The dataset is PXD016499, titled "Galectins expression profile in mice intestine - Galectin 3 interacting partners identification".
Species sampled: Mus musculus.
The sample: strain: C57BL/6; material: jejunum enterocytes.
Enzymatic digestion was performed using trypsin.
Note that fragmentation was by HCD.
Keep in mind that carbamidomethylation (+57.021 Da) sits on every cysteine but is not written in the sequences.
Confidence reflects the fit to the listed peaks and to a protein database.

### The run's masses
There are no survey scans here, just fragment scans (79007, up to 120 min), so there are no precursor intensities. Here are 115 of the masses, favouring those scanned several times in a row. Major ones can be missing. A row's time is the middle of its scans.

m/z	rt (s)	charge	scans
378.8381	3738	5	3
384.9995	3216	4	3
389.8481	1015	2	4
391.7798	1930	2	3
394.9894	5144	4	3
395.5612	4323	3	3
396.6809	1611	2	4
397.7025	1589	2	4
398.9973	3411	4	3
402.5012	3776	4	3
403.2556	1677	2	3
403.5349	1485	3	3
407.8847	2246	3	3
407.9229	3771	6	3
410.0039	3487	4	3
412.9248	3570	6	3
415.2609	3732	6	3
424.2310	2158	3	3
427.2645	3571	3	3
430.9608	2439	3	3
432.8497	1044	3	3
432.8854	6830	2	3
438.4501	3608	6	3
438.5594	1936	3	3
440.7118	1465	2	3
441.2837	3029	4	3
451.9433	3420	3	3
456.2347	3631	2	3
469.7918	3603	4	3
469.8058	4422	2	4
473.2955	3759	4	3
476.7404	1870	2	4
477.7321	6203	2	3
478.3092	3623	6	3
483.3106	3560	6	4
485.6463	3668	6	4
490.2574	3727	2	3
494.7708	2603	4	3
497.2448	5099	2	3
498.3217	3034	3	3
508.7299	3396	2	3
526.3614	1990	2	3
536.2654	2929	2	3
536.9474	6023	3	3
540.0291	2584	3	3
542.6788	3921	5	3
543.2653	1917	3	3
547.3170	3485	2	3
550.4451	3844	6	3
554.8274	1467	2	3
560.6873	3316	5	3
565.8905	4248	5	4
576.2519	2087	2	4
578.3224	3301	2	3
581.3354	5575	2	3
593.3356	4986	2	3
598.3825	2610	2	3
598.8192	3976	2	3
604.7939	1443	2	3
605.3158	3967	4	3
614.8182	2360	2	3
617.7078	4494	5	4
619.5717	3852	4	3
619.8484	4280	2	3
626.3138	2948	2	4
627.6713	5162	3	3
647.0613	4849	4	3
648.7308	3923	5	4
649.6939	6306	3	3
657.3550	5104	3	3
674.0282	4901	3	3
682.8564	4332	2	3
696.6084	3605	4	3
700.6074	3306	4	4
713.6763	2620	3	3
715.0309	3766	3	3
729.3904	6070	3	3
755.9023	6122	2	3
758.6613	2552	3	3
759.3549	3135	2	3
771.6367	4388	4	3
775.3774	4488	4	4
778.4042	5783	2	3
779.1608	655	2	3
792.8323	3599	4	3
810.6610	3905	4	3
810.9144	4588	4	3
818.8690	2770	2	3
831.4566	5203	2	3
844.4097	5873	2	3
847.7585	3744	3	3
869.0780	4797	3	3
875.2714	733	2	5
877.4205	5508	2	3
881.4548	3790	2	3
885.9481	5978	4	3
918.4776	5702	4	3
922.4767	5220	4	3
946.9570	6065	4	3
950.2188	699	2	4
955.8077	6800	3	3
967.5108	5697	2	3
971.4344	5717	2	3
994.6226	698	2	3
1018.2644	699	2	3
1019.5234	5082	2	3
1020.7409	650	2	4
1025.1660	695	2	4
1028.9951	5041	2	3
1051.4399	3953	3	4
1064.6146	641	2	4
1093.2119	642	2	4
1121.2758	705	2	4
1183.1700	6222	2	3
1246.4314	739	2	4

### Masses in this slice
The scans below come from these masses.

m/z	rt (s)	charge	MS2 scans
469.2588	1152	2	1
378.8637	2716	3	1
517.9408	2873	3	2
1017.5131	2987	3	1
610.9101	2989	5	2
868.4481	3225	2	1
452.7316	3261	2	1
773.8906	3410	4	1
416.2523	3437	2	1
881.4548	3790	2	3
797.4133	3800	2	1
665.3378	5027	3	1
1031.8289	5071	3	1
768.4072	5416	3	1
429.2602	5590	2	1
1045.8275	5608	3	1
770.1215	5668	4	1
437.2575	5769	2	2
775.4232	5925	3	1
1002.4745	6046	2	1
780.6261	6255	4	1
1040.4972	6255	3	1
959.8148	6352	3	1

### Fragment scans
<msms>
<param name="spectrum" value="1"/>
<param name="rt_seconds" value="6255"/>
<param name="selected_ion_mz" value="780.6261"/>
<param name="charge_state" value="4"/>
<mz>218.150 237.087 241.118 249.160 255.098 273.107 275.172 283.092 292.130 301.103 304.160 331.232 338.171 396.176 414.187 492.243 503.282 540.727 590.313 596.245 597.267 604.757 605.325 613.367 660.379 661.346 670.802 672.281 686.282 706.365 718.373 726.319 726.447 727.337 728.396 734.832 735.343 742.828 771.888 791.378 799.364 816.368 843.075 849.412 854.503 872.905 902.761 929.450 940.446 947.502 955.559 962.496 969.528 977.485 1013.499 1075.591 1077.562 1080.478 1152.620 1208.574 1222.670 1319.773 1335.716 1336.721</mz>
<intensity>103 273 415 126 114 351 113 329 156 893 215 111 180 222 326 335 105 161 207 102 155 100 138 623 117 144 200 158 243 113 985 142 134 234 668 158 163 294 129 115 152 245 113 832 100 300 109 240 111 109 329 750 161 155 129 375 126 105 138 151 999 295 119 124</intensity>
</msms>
Rank 1: (ac)-EELYQGDAFHQADTHIFIIMGASGDLAK (speculative)
Annotated peaks: 218.150 is y(2)+, 273.107 is a(2)+, 283.092 is b(2)-H2O+, 292.130 is YQ internal, 301.103 is b(2)+, 331.232 is y(3)+, 396.176 is b(3)-H2O+, 414.187 is b(3)+, 503.282 is y(5)+, 590.313 is y(6)+, 661.346 is y(7)+, 672.281 is b(11)-NH3++, 718.373 is y(8)+, 728.396 is y(14)-NH3++, 849.412 is y(9)+, 902.761 is y(25)+++, 962.496 is y(10)+, 1075.591 is y(11)+, 1335.716 is y(13)+, 1336.721 is y(13)+ iso1

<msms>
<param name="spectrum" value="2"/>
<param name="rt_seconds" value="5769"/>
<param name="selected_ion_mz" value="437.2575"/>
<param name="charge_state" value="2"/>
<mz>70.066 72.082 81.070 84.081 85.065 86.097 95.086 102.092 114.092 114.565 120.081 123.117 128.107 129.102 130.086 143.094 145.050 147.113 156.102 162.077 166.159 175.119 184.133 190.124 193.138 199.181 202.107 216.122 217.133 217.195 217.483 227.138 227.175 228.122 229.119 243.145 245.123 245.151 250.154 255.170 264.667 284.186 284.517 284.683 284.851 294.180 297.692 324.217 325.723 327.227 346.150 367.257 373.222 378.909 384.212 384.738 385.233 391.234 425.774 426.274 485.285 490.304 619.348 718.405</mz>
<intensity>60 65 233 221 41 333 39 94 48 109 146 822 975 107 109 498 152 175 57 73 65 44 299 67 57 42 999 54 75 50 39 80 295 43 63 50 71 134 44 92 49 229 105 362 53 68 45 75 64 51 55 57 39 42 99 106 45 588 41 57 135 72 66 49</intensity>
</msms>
Rank 1: (ac)-IVEVPFK (good)
Annotated peaks: 70.066 is imm P, 72.082 is imm V, 84.081 is imm K-NH3, 86.097 is imm L/I, 120.081 is imm F, 128.107 is a(1)+, 129.102 is y(1)-H2O+, 130.086 is y(1)-NH3+, 147.113 is y(1)+, 156.102 is b(1)+, 227.175 is a(2)+, 255.170 is b(2)+, 294.180 is y(2)+, 373.222 is y(3)-H2O+, 384.212 is b(3)+, 391.234 is y(3)+, 490.304 is y(4)+, 619.348 is y(5)+, 718.405 is y(6)+

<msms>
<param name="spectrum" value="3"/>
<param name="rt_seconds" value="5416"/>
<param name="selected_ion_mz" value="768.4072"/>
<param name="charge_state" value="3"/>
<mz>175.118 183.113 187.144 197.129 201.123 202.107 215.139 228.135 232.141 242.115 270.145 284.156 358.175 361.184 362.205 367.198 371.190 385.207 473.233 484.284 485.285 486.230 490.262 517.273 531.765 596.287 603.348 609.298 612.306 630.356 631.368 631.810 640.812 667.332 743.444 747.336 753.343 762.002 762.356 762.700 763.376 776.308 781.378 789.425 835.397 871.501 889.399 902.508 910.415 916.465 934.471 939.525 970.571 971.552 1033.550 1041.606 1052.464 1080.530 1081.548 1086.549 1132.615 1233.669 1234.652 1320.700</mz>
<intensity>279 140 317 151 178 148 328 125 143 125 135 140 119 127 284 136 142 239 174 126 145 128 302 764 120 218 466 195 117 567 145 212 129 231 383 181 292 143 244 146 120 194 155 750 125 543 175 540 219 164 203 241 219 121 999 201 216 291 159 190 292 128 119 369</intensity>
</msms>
Rank 1: EVGNVHQAVQEAAVQLLGVEGR (firm)
Annotated peaks: 175.118 is y(1)+, 201.123 is a(2)+, 232.141 is y(2)+, 361.184 is y(3)+, 371.190 is EAAV internal, 517.273 is y(5)+, 531.765 is b(10)++, 596.287 is b(11)++, 630.356 is y(6)+, 631.810 is b(12)++, 667.332 is b(13)++, 743.444 is y(7)+, 747.336 is b(7)-NH3+, 835.397 is b(8)+, 871.501 is y(8)+, 916.465 is b(9)-H2O+, 934.471 is b(9)+, 970.571 is y(9)+, 1041.606 is y(10)+

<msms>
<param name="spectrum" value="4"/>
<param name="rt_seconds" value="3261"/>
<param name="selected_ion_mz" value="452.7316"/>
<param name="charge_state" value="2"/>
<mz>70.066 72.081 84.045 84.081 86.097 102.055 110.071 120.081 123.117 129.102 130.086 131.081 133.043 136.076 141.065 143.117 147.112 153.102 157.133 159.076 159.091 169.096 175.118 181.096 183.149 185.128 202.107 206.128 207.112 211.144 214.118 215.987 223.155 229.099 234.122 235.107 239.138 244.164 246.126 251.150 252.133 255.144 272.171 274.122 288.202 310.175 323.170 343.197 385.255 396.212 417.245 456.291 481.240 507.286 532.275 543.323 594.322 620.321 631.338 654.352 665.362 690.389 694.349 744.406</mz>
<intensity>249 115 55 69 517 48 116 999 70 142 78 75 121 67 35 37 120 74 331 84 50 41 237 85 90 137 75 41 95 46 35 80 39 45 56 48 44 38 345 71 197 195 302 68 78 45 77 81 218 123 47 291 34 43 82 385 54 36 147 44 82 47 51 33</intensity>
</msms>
Rank 1: CLVDELR (firm)
Annotated peaks: 72.081 is imm V, 84.045 is imm E-H2O, 86.097 is imm L/I, 102.055 is imm E, 133.043 is a(1)+, 175.118 is y(1)+, 246.126 is a(2)+, 274.122 is b(2)+, 288.202 is y(2)+, 417.245 is y(3)+, 532.275 is y(4)+, 631.338 is y(5)+

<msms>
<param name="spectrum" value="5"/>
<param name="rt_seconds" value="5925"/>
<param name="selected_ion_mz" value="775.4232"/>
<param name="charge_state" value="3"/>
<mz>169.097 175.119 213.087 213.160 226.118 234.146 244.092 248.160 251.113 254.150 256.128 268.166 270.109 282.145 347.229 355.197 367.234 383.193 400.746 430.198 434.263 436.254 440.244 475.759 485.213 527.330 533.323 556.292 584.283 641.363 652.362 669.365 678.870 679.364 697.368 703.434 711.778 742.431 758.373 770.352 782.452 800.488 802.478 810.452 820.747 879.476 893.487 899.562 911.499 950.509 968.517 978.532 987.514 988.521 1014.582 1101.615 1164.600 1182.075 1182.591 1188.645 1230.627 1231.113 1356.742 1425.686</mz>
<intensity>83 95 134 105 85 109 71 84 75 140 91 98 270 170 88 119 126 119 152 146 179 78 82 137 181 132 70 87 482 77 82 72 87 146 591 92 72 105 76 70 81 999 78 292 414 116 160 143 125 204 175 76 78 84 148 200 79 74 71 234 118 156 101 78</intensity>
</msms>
Rank 1: (ac)-HAAYVLLTGPASSDVPGLVSVTK (fair)
Annotated peaks: 169.097 is PA internal, 213.160 is VL internal, 226.118 is GPA internal, 248.160 is y(2)+, 251.113 is b(2)+, 254.150 is VPG internal, 256.128 is TGP internal, 268.166 is PGL internal, 347.229 is y(3)+, 367.234 is VPGL internal, 400.746 is y(8)++, 434.263 is y(4)+, 475.759 is b(9)-H2O++, 485.213 is b(4)+, 533.323 is y(5)+, 584.283 is b(5)+, 678.870 is y(14)++, 679.364 is b(6)-H2O+, 697.368 is b(6)+, 703.434 is y(7)+, 782.452 is a(7)+, 800.488 is y(8)+, 810.452 is b(7)+, 893.487 is b(8)-H2O+, 899.562 is y(9)+, 911.499 is b(8)+, 950.509 is b(9)-H2O+, 968.517 is b(9)+, 1014.582 is y(10)+, 1101.615 is y(11)+, 1188.645 is y(12)+, 1356.742 is y(14)+, 1425.686 is b(14)+

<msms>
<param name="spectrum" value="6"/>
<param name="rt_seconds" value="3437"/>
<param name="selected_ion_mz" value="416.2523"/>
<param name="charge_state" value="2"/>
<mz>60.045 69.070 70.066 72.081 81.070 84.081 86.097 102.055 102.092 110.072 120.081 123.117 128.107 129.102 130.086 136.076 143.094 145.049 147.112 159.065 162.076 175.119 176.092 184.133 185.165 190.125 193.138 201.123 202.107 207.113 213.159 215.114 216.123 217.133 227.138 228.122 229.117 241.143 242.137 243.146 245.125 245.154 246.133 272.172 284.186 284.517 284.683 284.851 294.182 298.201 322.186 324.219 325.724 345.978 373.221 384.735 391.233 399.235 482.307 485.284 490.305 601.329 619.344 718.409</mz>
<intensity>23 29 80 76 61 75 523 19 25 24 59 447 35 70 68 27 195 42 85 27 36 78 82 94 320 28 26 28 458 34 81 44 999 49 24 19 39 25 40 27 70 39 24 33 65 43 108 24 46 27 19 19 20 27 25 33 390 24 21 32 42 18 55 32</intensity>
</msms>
Relative to scan 2, the neutral mass is about 42.01 Da lighter. Recurring here: that scan's y(1)+, y(2)+, y(3)+, y(4)+, y(5)+ and y(6)+. Moved by the same mass: scan 2's b(2)+ to 213.159.
Rank 1: IVEVPFK (firm)
Annotated peaks: 70.066 is imm P, 72.081 is imm V, 84.081 is imm K-NH3, 86.097 is imm L/I, 102.055 is imm E, 120.081 is imm F, 129.102 is y(1)-H2O+, 130.086 is y(1)-NH3+, 147.112 is y(1)+, 185.165 is a(2)+, 213.159 is b(2)+, 294.182 is y(2)+, 373.221 is y(3)-H2O+, 391.233 is y(3)+, 490.305 is y(4)+, 601.329 is y(5)-H2O+, 619.344 is y(5)+, 718.409 is y(6)+

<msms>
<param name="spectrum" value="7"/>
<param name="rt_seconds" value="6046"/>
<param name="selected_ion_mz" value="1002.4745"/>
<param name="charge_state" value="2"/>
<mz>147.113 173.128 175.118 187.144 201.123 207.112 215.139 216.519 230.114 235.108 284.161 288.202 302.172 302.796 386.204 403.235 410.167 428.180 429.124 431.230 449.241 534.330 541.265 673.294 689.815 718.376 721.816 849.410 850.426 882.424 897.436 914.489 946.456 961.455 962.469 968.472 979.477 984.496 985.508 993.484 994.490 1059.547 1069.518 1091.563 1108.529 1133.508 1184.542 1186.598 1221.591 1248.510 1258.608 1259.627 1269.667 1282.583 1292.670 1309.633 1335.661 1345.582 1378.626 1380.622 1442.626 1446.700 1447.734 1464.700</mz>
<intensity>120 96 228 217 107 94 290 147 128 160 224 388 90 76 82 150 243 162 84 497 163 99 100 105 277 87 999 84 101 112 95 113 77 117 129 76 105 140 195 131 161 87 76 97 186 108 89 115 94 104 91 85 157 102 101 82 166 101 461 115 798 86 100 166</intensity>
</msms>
Rank 1: TISFIPPDGDFELM(ox)SYR (firm)
Annotated peaks: 175.118 is y(1)+, 187.144 is a(2)+, 215.139 is b(2)+, 284.161 is b(3)-H2O+, 302.172 is b(3)+, 431.230 is b(4)-H2O+, 449.241 is b(4)+, 673.294 is y(11)++, 689.815 is y(12)-CH4SO++, 721.816 is y(12)++, 961.455 is y(7)+, 993.484 is p-H2O++, 1133.508 is y(9)+, 1248.510 is y(10)+, 1345.582 is y(11)+, 1378.626 is y(12)-CH4SO+, 1442.626 is y(12)+

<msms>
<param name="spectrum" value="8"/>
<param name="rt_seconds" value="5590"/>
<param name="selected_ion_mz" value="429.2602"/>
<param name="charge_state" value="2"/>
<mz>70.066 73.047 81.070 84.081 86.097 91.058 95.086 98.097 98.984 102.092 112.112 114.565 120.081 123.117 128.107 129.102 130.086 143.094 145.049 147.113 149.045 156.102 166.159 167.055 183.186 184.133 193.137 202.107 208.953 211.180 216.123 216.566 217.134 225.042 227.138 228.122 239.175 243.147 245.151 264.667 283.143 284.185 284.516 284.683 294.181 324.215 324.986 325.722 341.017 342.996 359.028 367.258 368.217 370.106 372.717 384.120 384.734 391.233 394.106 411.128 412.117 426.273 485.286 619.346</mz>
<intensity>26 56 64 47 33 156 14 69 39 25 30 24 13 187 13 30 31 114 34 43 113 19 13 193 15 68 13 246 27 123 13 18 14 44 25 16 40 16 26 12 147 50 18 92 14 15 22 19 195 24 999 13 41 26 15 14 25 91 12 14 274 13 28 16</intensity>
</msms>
Rank 1: (+26)-IVEVPFK (tentative)
Annotated peaks: 70.066 is imm P, 84.081 is imm K-NH3, 86.097 is imm L/I, 112.112 is a(1)+, 120.081 is imm F, 129.102 is y(1)-H2O+, 130.086 is y(1)-NH3+, 147.113 is y(1)+, 211.180 is a(2)+, 239.175 is b(2)+, 294.181 is y(2)+, 368.217 is b(3)+, 391.233 is y(3)+, 619.346 is y(5)+

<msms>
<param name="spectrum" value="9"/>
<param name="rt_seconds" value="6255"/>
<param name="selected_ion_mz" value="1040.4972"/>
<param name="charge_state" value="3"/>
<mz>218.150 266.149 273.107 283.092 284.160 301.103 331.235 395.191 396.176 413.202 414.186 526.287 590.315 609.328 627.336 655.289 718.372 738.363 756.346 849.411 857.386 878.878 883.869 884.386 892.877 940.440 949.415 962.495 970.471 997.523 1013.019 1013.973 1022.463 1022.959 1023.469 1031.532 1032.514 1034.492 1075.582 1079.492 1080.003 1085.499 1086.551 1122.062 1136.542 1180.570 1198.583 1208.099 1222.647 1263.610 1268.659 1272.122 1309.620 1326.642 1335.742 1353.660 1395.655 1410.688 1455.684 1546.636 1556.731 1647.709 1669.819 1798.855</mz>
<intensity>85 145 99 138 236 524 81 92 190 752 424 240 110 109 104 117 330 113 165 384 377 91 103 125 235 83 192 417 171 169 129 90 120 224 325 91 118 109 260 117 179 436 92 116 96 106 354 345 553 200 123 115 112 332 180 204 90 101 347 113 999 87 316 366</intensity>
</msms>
Rank 1: (ac)-EELYQGDAFHQADTHIFIIMGASGDLAK (fair)
Annotated peaks: 218.150 is y(2)+, 273.107 is a(2)+, 283.092 is b(2)-H2O+, 301.103 is b(2)+, 331.235 is y(3)+, 396.176 is b(3)-H2O+, 414.186 is b(3)+, 590.315 is y(6)+, 718.372 is y(8)+, 849.411 is y(9)+, 883.869 is b(15)-H2O++, 892.877 is b(15)++, 949.415 is b(16)++, 962.495 is y(10)+, 1013.019 is y(19)++, 1022.959 is b(17)++, 1023.469 is b(17)++ iso1, 1034.492 is p-H2O+++, 1075.582 is y(11)+, 1079.492 is b(18)++, 1086.551 is y(20)++, 1122.062 is y(21)++, 1208.099 is y(23)++, 1222.647 is y(12)+, 1263.610 is y(24)-NH3++, 1272.122 is y(24)++, 1335.742 is y(13)+, 1353.660 is y(25)++, 1546.636 is b(13)+, 1647.709 is b(14)+

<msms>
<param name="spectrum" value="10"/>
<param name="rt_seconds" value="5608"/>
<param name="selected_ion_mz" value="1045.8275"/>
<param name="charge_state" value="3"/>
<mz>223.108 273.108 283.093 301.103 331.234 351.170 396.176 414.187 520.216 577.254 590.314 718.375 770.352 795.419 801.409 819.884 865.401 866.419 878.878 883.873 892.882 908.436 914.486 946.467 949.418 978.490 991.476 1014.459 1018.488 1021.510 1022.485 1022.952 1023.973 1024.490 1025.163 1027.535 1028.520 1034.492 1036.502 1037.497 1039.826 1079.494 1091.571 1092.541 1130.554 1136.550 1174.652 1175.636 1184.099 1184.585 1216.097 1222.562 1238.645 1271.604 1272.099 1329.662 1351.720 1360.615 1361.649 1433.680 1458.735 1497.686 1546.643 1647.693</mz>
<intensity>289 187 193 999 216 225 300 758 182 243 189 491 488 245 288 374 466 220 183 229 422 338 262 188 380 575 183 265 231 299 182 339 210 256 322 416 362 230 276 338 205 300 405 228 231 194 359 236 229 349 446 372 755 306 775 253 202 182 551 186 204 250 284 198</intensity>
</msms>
Rank 1: (ac)-EELYQGDAFHQADTHIFIIM(ox)GASGDLAK (fair)
Annotated peaks: 273.108 is a(2)+, 283.093 is b(2)-H2O+, 301.103 is b(2)+, 331.234 is y(3)+, 396.176 is b(3)-H2O+, 414.187 is b(3)+, 577.254 is b(4)+, 590.314 is y(6)+, 718.375 is y(8)+, 795.419 is y(15)++, 801.409 is y(9)-CH4SO+, 865.401 is y(9)+, 883.873 is b(15)-H2O++, 892.882 is b(15)++, 949.418 is b(16)++, 978.490 is y(10)+, 1022.952 is b(17)++, 1024.490 is p-CH4SO+++, 1039.826 is p-H2O+++, 1079.494 is b(18)++, 1091.571 is y(11)+, 1174.652 is y(12)-CH4SO+, 1216.097 is y(23)++, 1238.645 is y(12)+, 1271.604 is y(24)-NH3++, 1272.099 is y(24)-NH3++ iso1, 1351.720 is y(13)+, 1361.649 is y(25)++, 1546.643 is b(13)+, 1647.693 is b(14)+

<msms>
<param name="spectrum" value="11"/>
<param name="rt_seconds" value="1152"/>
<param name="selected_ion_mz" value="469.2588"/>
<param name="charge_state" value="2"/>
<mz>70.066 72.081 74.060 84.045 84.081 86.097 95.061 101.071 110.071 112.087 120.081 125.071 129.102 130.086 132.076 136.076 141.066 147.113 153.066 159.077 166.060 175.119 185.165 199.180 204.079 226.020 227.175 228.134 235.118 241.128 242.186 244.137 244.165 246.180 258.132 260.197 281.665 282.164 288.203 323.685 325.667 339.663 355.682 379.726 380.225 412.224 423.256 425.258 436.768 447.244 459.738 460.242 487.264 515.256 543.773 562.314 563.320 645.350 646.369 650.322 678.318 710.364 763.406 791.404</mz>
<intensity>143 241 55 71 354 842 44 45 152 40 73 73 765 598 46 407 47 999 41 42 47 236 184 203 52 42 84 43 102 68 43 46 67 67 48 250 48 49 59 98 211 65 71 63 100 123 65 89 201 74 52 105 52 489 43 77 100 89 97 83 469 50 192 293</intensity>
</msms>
Rank 1: TRQEYLK (tentative)
Annotated peaks: 74.060 is a(1)+, 84.045 is imm E-H2O, 84.081 is imm K-NH3, 86.097 is imm L/I, 101.071 is imm Q, 112.087 is imm R-NH3, 129.102 is y(1)-H2O+, 130.086 is y(1)-NH3+, 136.076 is imm Y, 147.113 is y(1)+, 241.128 is b(2)-NH3+, 242.186 is y(2)-H2O+, 258.132 is b(4)++, 260.197 is y(2)+, 339.663 is b(5)++, 423.256 is y(3)+, 487.264 is a(4)+, 515.256 is b(4)+, 650.322 is a(5)+, 678.318 is b(5)+, 763.406 is a(6)+, 791.404 is b(6)+

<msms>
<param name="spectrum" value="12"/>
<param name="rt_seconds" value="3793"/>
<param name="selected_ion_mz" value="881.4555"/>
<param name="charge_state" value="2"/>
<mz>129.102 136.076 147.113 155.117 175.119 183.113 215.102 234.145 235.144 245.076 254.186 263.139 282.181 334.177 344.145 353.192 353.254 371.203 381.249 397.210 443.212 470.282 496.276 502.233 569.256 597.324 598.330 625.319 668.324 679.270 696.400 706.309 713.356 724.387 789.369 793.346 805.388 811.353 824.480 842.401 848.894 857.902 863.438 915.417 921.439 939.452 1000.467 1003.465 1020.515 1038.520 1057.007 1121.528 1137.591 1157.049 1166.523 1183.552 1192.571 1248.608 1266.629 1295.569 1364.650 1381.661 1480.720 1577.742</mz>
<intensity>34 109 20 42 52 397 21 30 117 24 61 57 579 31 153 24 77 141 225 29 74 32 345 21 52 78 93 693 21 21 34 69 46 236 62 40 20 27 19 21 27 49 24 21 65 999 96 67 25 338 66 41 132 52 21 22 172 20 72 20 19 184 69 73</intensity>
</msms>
Rank 1: (+26)-VGVVDEVVPEDQVHSK (good)
Annotated peaks: 129.102 is y(1)-H2O+, 147.113 is y(1)+, 155.117 is a(2)+, 183.113 is b(2)+, 215.102 is VD internal, 234.145 is y(2)+, 245.076 is DE internal, 254.186 is a(3)+, 282.181 is b(3)+, 344.145 is VDE internal, 353.192 is y(3)-H2O+, 353.254 is a(4)+, 371.203 is y(3)+, 381.249 is b(4)+, 443.212 is VVDE internal, 496.276 is b(5)+, 569.256 is PEDQV internal, 597.324 is a(6)+, 598.330 is y(5)+, 625.319 is b(6)+, 713.356 is y(6)+, 724.387 is b(7)+, 842.401 is y(7)+, 921.439 is y(8)-H2O+, 939.452 is y(8)+, 1020.515 is y(9)-H2O+, 1038.520 is y(9)+, 1137.591 is y(10)+, 1266.629 is y(11)+, 1381.661 is y(12)+, 1480.720 is y(13)+

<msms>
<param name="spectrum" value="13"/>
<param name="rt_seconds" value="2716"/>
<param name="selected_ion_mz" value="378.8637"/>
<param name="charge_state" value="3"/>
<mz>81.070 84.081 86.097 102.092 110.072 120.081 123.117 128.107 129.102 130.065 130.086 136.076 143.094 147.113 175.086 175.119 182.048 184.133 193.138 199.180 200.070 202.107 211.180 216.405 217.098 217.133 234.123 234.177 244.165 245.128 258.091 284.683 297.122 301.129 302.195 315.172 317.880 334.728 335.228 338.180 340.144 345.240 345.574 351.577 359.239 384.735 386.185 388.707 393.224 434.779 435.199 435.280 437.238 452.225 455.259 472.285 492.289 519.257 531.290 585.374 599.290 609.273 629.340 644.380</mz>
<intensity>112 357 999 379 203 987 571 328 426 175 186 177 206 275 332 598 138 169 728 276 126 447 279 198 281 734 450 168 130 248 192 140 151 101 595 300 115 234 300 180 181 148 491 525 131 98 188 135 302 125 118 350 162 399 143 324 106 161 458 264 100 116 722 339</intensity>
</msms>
Rank 1: NFPFPCKPK (firm)
Annotated peaks: 84.081 is imm K-NH3, 120.081 is imm F, 129.102 is y(1)-H2O+, 130.086 is y(1)-NH3+, 147.113 is y(1)+, 234.123 is a(2)+, 244.165 is y(2)+, 315.172 is y(5)++, 388.707 is y(6)++, 437.238 is y(7)++, 629.340 is y(5)+

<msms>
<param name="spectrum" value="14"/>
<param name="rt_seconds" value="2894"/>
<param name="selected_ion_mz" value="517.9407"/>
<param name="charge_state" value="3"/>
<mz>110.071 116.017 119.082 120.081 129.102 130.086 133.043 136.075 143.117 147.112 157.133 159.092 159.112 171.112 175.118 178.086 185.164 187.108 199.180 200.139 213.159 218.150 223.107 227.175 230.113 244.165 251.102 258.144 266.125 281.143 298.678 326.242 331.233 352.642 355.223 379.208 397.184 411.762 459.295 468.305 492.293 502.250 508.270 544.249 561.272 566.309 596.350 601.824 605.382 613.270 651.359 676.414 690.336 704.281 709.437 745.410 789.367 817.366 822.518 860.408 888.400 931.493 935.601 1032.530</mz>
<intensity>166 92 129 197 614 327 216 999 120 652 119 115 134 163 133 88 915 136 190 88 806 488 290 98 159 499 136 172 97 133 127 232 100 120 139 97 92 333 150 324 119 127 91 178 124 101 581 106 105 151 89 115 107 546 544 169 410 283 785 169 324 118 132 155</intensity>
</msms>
Rank 1: YSVAVTWGGHHIPK (firm)
Annotated peaks: 110.071 is imm H, 129.102 is y(1)-H2O+, 130.086 is y(1)-NH3+, 136.075 is imm Y, 147.112 is y(1)+, 159.092 is imm W, 223.107 is a(2)+, 244.165 is y(2)+, 251.102 is b(2)+, 258.144 is SVA internal, 566.309 is y(10)++, 601.824 is y(11)++, 651.359 is y(12)++, 745.410 is y(7)+, 931.493 is y(8)+, 1032.530 is y(9)+
Likely co-fragmented peptide: VLLLHQLAK (2+, m/z 517.84): 213.159 is b(2)+, 218.150 is y(2)+, 326.242 is b(3)+, 331.233 is y(3)+, 459.295 is y(4)+, 596.350 is y(5)+, 709.437 is y(6)+, 822.518 is y(7)+, 935.601 is y(8)+

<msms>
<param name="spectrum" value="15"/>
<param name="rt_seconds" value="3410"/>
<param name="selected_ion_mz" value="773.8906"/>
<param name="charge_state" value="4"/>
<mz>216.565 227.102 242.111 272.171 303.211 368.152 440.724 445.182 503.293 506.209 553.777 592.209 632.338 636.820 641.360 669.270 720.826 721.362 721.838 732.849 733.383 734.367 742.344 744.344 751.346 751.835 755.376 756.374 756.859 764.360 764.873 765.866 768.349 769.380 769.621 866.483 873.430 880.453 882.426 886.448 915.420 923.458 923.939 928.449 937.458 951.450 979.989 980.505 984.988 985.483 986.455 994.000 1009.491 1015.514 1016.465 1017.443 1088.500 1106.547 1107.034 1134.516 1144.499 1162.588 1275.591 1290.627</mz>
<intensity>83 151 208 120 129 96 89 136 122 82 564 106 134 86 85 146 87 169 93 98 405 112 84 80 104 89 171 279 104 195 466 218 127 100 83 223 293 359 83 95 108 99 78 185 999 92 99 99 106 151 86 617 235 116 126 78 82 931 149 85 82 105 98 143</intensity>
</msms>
Rank 1: (ac)-AQIQHTNQQCGRPLAQLPEFTEAEKR (tentative)
Annotated peaks: 227.102 is PE internal, 242.111 is b(2)+, 303.211 is y(2)+, 440.724 is y(7)++, 503.293 is y(4)+, 553.777 is y(9)++, 632.338 is y(5)+, 721.362 is b(6)+, 732.849 is b(12)++, 733.383 is y(6)+, 769.380 is p-H2O++++, 769.621 is p-NH3++++, 873.430 is b(15)++, 880.453 is y(7)+, 928.449 is b(16)-H2O++, 937.458 is b(16)++, 984.988 is b(17)-H2O++, 985.483 is b(17)-NH3++, 994.000 is b(17)++, 1009.491 is y(8)+, 1106.547 is y(9)+, 1107.034 is b(19)++

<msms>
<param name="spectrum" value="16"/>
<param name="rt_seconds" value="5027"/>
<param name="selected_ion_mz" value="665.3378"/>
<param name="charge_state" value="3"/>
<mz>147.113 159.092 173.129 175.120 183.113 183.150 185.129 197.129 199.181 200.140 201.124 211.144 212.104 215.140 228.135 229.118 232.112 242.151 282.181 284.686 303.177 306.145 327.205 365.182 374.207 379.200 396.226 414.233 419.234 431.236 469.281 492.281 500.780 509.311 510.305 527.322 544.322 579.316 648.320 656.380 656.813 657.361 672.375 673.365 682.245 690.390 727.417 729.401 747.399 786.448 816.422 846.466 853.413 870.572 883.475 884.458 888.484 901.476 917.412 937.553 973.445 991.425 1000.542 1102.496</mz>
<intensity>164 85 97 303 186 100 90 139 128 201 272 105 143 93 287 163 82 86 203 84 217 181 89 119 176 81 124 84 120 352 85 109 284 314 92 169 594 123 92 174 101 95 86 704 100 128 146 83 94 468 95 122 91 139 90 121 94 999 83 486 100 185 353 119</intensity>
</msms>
Rank 1: QVVSIYGSCVDLELQQR (firm)
Annotated peaks: 173.129 is SI-CO internal, 175.120 is y(1)+, 183.113 is SI-H2O internal, 200.140 is a(2)+, 201.124 is SI internal, 228.135 is b(2)+, 229.118 is DL internal, 242.151 is LQ internal, 303.177 is y(2)+, 327.205 is b(3)+, 396.226 is b(4)-H2O+, 414.233 is b(4)+, 431.236 is y(3)+, 500.780 is y(8)++, 509.311 is b(5)-H2O+, 527.322 is b(5)+, 544.322 is y(4)+, 672.375 is b(6)-H2O+, 673.365 is y(5)+, 690.390 is b(6)+, 729.401 is b(7)-H2O+, 747.399 is b(7)+, 786.448 is y(6)+, 816.422 is b(8)-H2O+, 883.475 is y(7)-H2O+, 884.458 is y(7)-NH3+, 901.476 is y(7)+, 1000.542 is y(8)+

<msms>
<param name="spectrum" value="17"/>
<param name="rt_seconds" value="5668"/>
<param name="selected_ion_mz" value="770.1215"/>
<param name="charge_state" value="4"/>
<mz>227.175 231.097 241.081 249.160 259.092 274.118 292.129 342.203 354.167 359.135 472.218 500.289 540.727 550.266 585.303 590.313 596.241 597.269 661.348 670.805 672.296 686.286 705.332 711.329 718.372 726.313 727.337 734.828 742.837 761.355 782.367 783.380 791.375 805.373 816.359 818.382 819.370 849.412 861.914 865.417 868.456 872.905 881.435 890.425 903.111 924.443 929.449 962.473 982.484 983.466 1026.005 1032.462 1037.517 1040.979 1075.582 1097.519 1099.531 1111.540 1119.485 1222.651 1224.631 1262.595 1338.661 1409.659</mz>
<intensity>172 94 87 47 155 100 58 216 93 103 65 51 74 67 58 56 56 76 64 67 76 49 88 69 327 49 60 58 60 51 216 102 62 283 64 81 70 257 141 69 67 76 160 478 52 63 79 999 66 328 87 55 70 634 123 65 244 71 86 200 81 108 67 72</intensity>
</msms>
Rank 1: EELYQGDAFHQADTHIFIIMGASGDLAK (good)
Annotated peaks: 231.097 is a(2)+, 241.081 is b(2)-H2O+, 259.092 is b(2)+, 354.167 is b(3)-H2O+, 590.313 is y(6)+, 661.348 is y(7)+, 718.372 is y(8)+, 849.412 is y(9)+, 1075.582 is y(11)+, 1222.651 is y(12)+
Likely co-fragmented peptide: LIDWGLAEFYHPGQEYNVR (3+, m/z 769.71): 227.175 is b(2)+, 342.203 is b(3)+, 585.303 is b(5)+, 865.417 is y(7)+, 962.473 is y(8)+, 1099.531 is y(9)+, 1262.595 is y(10)+, 1409.659 is y(11)+

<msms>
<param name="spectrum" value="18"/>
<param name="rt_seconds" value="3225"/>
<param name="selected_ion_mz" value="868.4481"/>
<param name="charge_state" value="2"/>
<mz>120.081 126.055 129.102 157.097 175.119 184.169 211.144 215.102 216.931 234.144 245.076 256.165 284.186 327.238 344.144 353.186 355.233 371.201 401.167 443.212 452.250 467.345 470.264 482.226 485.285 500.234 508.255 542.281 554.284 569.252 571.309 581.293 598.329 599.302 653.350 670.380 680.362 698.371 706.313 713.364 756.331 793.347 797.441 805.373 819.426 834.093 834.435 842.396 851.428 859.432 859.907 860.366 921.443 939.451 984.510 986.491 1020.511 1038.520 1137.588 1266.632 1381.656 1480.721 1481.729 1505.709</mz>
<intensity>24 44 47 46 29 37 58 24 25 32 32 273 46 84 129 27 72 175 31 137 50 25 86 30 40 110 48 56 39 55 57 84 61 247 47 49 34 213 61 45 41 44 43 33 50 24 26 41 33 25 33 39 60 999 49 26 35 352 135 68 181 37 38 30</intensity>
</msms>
Against scan 12, the neutral mass is about 26.01 Da lighter. The peaks in common include scan 12's y(3)+, y(5)+, y(7)+, y(8)+, y(9)+, y(10)+, y(12)+ and y(13)+. Shifted by that mass: scan 12's b(2)+ to 157.097, b(3)+ to 256.165, b(4)+ to 355.233, b(5)+ to 470.264, b(6)+ to 599.302.
Rank 1: VGVVDEVVPEDQVHSK (firm)
Annotated peaks: 129.102 is a(2)+, 157.097 is b(2)+, 215.102 is VD internal, 234.144 is y(2)+, 245.076 is DE internal, 256.165 is b(3)+, 327.238 is a(4)+, 344.144 is VDE internal, 355.233 is b(4)+, 371.201 is y(3)+, 443.212 is VVDE internal, 452.250 is b(5)-H2O+, 470.264 is b(5)+, 569.252 is PEDQV internal, 571.309 is a(6)+, 581.293 is b(6)-H2O+, 598.329 is y(5)+, 599.302 is b(6)+, 670.380 is a(7)+, 680.362 is b(7)-H2O+, 698.371 is b(7)+, 706.313 is PEDQVH internal, 797.441 is b(8)+, 842.396 is y(7)+, 859.432 is p-H2O++, 921.443 is y(8)-H2O+, 939.451 is y(8)+, 1020.511 is y(9)-H2O+, 1038.520 is y(9)+, 1137.588 is y(10)+, 1381.656 is y(12)+, 1480.721 is y(13)+, 1481.729 is y(13)+ iso1

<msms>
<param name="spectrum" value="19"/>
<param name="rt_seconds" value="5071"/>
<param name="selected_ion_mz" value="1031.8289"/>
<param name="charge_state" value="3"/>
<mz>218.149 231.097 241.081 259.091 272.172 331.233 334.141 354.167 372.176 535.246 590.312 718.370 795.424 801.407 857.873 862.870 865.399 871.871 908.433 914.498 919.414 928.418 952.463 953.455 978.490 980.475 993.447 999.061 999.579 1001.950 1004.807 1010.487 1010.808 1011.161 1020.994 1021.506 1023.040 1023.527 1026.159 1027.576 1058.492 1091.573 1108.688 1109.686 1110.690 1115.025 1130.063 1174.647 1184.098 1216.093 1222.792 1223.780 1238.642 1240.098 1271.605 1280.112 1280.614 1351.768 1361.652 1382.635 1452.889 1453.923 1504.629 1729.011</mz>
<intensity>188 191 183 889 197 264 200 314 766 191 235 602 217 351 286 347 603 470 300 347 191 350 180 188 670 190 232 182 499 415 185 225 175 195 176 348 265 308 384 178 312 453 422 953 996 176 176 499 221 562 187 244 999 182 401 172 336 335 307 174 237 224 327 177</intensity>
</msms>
Against scan 17, this peptide measures about 16.01 Da heavier. Shared peaks include that scan's b(2)+, y(6)+ and y(8)+. Moved by the same mass: that scan's y(11)+ to 1091.573, y(12)+ to 1238.642.
Rank 1: EELYQGDAFHQADTHIFIIM(ox)GASGDLAK (firm)
Annotated peaks: 218.149 is y(2)+, 231.097 is a(2)+, 241.081 is b(2)-H2O+, 259.091 is b(2)+, 331.233 is y(3)+, 334.141 is DAF internal, 354.167 is b(3)-H2O+, 372.176 is b(3)+, 590.312 is y(6)+, 718.370 is y(8)+, 795.424 is y(15)++, 801.407 is y(9)-CH4SO+, 862.870 is b(15)-H2O++, 865.399 is y(9)+, 871.871 is b(15)++, 914.498 is y(10)-CH4SO+, 919.414 is b(16)-H2O++, 928.418 is b(16)++, 978.490 is y(10)+, 1001.950 is b(17)++, 1010.487 is p-CH4SO+++, 1026.159 is p-NH3+++, 1027.576 is y(11)-CH4SO+, 1058.492 is b(18)++, 1091.573 is y(11)+, 1115.025 is b(19)++, 1130.063 is y(21)++, 1174.647 is y(12)-CH4SO+, 1216.093 is y(23)++, 1238.642 is y(12)+, 1271.605 is y(24)-NH3++, 1280.112 is y(24)++, 1280.614 is y(24)++ iso1, 1361.652 is y(25)++, 1504.629 is b(13)+

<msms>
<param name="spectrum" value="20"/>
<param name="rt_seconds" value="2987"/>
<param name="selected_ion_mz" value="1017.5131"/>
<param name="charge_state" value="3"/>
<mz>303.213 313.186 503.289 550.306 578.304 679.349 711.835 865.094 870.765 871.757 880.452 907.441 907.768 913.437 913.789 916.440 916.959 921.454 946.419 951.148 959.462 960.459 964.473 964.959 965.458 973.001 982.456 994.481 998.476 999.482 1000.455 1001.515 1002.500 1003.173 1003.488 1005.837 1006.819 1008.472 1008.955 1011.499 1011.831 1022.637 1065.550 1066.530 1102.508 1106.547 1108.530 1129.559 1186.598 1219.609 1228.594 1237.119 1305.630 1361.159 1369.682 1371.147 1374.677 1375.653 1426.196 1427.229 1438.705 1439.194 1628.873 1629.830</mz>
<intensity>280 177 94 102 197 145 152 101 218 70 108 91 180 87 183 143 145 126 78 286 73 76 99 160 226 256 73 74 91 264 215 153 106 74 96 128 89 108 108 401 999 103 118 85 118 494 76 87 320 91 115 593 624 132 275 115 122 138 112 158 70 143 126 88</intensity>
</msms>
Rank 1: AQIQHTNQQCGRPLAQLPEFTEAEKR (firm)
Annotated peaks: 303.213 is y(2)+, 313.186 is b(3)+, 503.289 is y(4)+, 550.306 is a(5)+, 578.304 is b(5)+, 679.349 is b(6)+, 711.835 is b(12)++, 880.452 is y(7)+, 907.441 is b(16)-H2O++, 916.440 is b(16)++, 921.454 is b(8)+, 951.148 is y(24)+++, 964.473 is b(17)-NH3++, 973.001 is b(17)++, 1001.515 is y(17)++, 1011.499 is p-H2O+++, 1011.831 is p-NH3+++, 1065.550 is y(18)++, 1106.547 is y(9)+, 1129.559 is y(19)++, 1186.598 is y(20)++, 1219.609 is y(10)+, 1228.594 is y(21)-NH3++, 1237.119 is y(21)++, 1305.630 is y(22)++, 1361.159 is y(23)-NH3++, 1369.682 is y(23)++, 1374.677 is b(24)++, 1426.196 is y(24)++, 1438.705 is b(25)++, 1628.873 is y(14)+

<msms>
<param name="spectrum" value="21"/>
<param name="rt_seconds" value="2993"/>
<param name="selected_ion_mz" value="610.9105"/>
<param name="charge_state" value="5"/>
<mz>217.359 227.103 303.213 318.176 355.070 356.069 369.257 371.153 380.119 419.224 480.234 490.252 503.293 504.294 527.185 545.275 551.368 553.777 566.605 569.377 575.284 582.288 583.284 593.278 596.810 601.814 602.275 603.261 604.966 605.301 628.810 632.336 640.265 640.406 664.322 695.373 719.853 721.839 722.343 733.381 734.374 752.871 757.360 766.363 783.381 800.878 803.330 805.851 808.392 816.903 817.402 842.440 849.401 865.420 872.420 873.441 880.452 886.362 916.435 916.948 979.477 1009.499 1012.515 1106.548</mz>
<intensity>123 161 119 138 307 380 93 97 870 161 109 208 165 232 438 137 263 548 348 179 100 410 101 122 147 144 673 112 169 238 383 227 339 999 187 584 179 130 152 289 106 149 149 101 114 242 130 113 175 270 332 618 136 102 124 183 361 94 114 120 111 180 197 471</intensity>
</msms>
The same neutral mass as scan 20, at another charge and at about the same time. Recurring here: scan 20's y(2)+, y(4)+, y(7)+ and y(9)+.
Rank 1: AQIQHTNQQCGRPLAQLPEFTEAEKR (good)
Annotated peaks: 303.213 is y(2)+, 503.293 is y(4)+, 553.777 is y(9)++, 632.336 is y(5)+, 733.381 is y(6)+, 808.392 is b(14)-NH3++, 816.903 is b(14)++, 817.402 is b(14)++ iso1, 880.452 is y(7)+, 1009.499 is y(8)+, 1012.515 is b(18)-H2O++, 1106.548 is y(9)+

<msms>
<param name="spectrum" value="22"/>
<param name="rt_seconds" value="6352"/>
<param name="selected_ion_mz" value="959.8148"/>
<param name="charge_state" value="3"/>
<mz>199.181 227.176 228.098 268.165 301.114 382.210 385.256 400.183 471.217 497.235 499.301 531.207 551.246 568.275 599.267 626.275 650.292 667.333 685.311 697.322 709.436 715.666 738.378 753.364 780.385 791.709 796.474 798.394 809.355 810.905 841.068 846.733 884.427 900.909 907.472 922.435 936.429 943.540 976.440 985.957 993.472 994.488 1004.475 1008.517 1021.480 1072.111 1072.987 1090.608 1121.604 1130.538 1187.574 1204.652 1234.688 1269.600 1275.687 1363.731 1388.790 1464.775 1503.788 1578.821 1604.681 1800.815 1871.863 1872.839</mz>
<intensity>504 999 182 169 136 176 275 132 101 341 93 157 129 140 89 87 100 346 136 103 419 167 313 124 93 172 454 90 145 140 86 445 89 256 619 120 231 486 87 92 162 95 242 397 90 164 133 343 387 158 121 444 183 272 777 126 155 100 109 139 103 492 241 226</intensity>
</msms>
Rank 1: ILIPGINDAVAPVTDEEHALYDHIDF (good)
Annotated peaks: 199.181 is a(2)+, 227.176 is b(2)+, 268.165 is IPG internal, 301.114 is NDA internal, 382.210 is PGIN internal, 400.183 is GIND internal, 497.235 is y(8)++, 568.275 is PGINDA internal, 809.355 is y(6)+, 846.733 is y(23)+++, 884.427 is y(24)+++, 900.909 is y(15)++, 922.435 is y(7)+, 936.429 is y(16)++, 985.957 is y(17)++, 993.472 is y(8)+, 1021.480 is y(18)++, 1130.538 is y(9)+, 1269.600 is y(23)++, 1604.681 is y(13)+, 1800.815 is y(15)+, 1871.863 is y(16)+

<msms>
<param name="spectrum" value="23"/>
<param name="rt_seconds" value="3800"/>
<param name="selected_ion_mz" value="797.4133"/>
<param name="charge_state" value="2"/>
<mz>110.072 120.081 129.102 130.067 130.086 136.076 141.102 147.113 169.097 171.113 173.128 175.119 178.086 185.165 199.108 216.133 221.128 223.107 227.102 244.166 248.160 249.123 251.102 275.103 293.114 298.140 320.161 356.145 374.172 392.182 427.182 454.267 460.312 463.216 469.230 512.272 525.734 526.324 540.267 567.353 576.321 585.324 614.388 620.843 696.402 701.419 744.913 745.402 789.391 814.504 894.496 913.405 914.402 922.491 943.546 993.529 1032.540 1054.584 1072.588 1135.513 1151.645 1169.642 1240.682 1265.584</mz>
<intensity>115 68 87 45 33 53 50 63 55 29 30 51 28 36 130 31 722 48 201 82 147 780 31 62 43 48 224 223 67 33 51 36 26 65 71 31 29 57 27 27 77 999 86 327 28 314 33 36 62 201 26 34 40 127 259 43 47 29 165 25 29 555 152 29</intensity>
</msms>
Rank 1: (ac)-YSVAVTWGGHHIPK (tentative)
Annotated peaks: 110.072 is imm H, 129.102 is y(1)-H2O+, 130.086 is y(1)-NH3+, 136.076 is imm Y, 147.113 is y(1)+, 178.086 is a(1)+, 244.166 is y(2)+, 275.103 is b(2)-H2O+, 293.114 is b(2)+, 374.172 is b(3)-H2O+, 392.182 is b(3)+, 463.216 is b(4)+, 745.402 is y(7)+, 1032.540 is y(9)+

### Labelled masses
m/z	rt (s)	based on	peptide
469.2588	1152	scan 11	TRQEYLK (uncertain)
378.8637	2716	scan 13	NFPFPCKPK
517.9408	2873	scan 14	YSVAVTWGGHHIPK
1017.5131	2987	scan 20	AQIQHTNQQCGRPLAQLPEFTEAEKR
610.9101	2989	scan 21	AQIQHTNQQCGRPLAQLPEFTEAEKR
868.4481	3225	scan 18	VGVVDEVVPEDQVHSK
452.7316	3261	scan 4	CLVDELR
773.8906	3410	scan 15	(ac)-AQIQHTNQQCGRPLAQLPEFTEAEKR (only a guess)
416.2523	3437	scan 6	IVEVPFK
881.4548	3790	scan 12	(+26)-VGVVDEVVPEDQVHSK
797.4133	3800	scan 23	(ac)-YSVAVTWGGHHIPK (only a guess)
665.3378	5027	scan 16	QVVSIYGSCVDLELQQR
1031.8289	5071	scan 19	EELYQGDAFHQADTHIFIIM(ox)GASGDLAK
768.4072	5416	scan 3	EVGNVHQAVQEAAVQLLGVEGR
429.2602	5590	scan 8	(+26)-IVEVPFK (only a guess)
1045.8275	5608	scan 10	(ac)-EELYQGDAFHQADTHIFIIM(ox)GASGDLAK (uncertain)
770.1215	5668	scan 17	EELYQGDAFHQADTHIFIIMGASGDLAK
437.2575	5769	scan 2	(ac)-IVEVPFK
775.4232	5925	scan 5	(ac)-HAAYVLLTGPASSDVPGLVSVTK (uncertain)
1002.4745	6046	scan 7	TISFIPPDGDFELM(ox)SYR
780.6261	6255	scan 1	(ac)-EELYQGDAFHQADTHIFIIMGASGDLAK (only a guess)
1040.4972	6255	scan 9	(ac)-EELYQGDAFHQADTHIFIIMGASGDLAK (uncertain)
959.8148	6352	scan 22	ILIPGINDAVAPVTDEEHALYDHIDF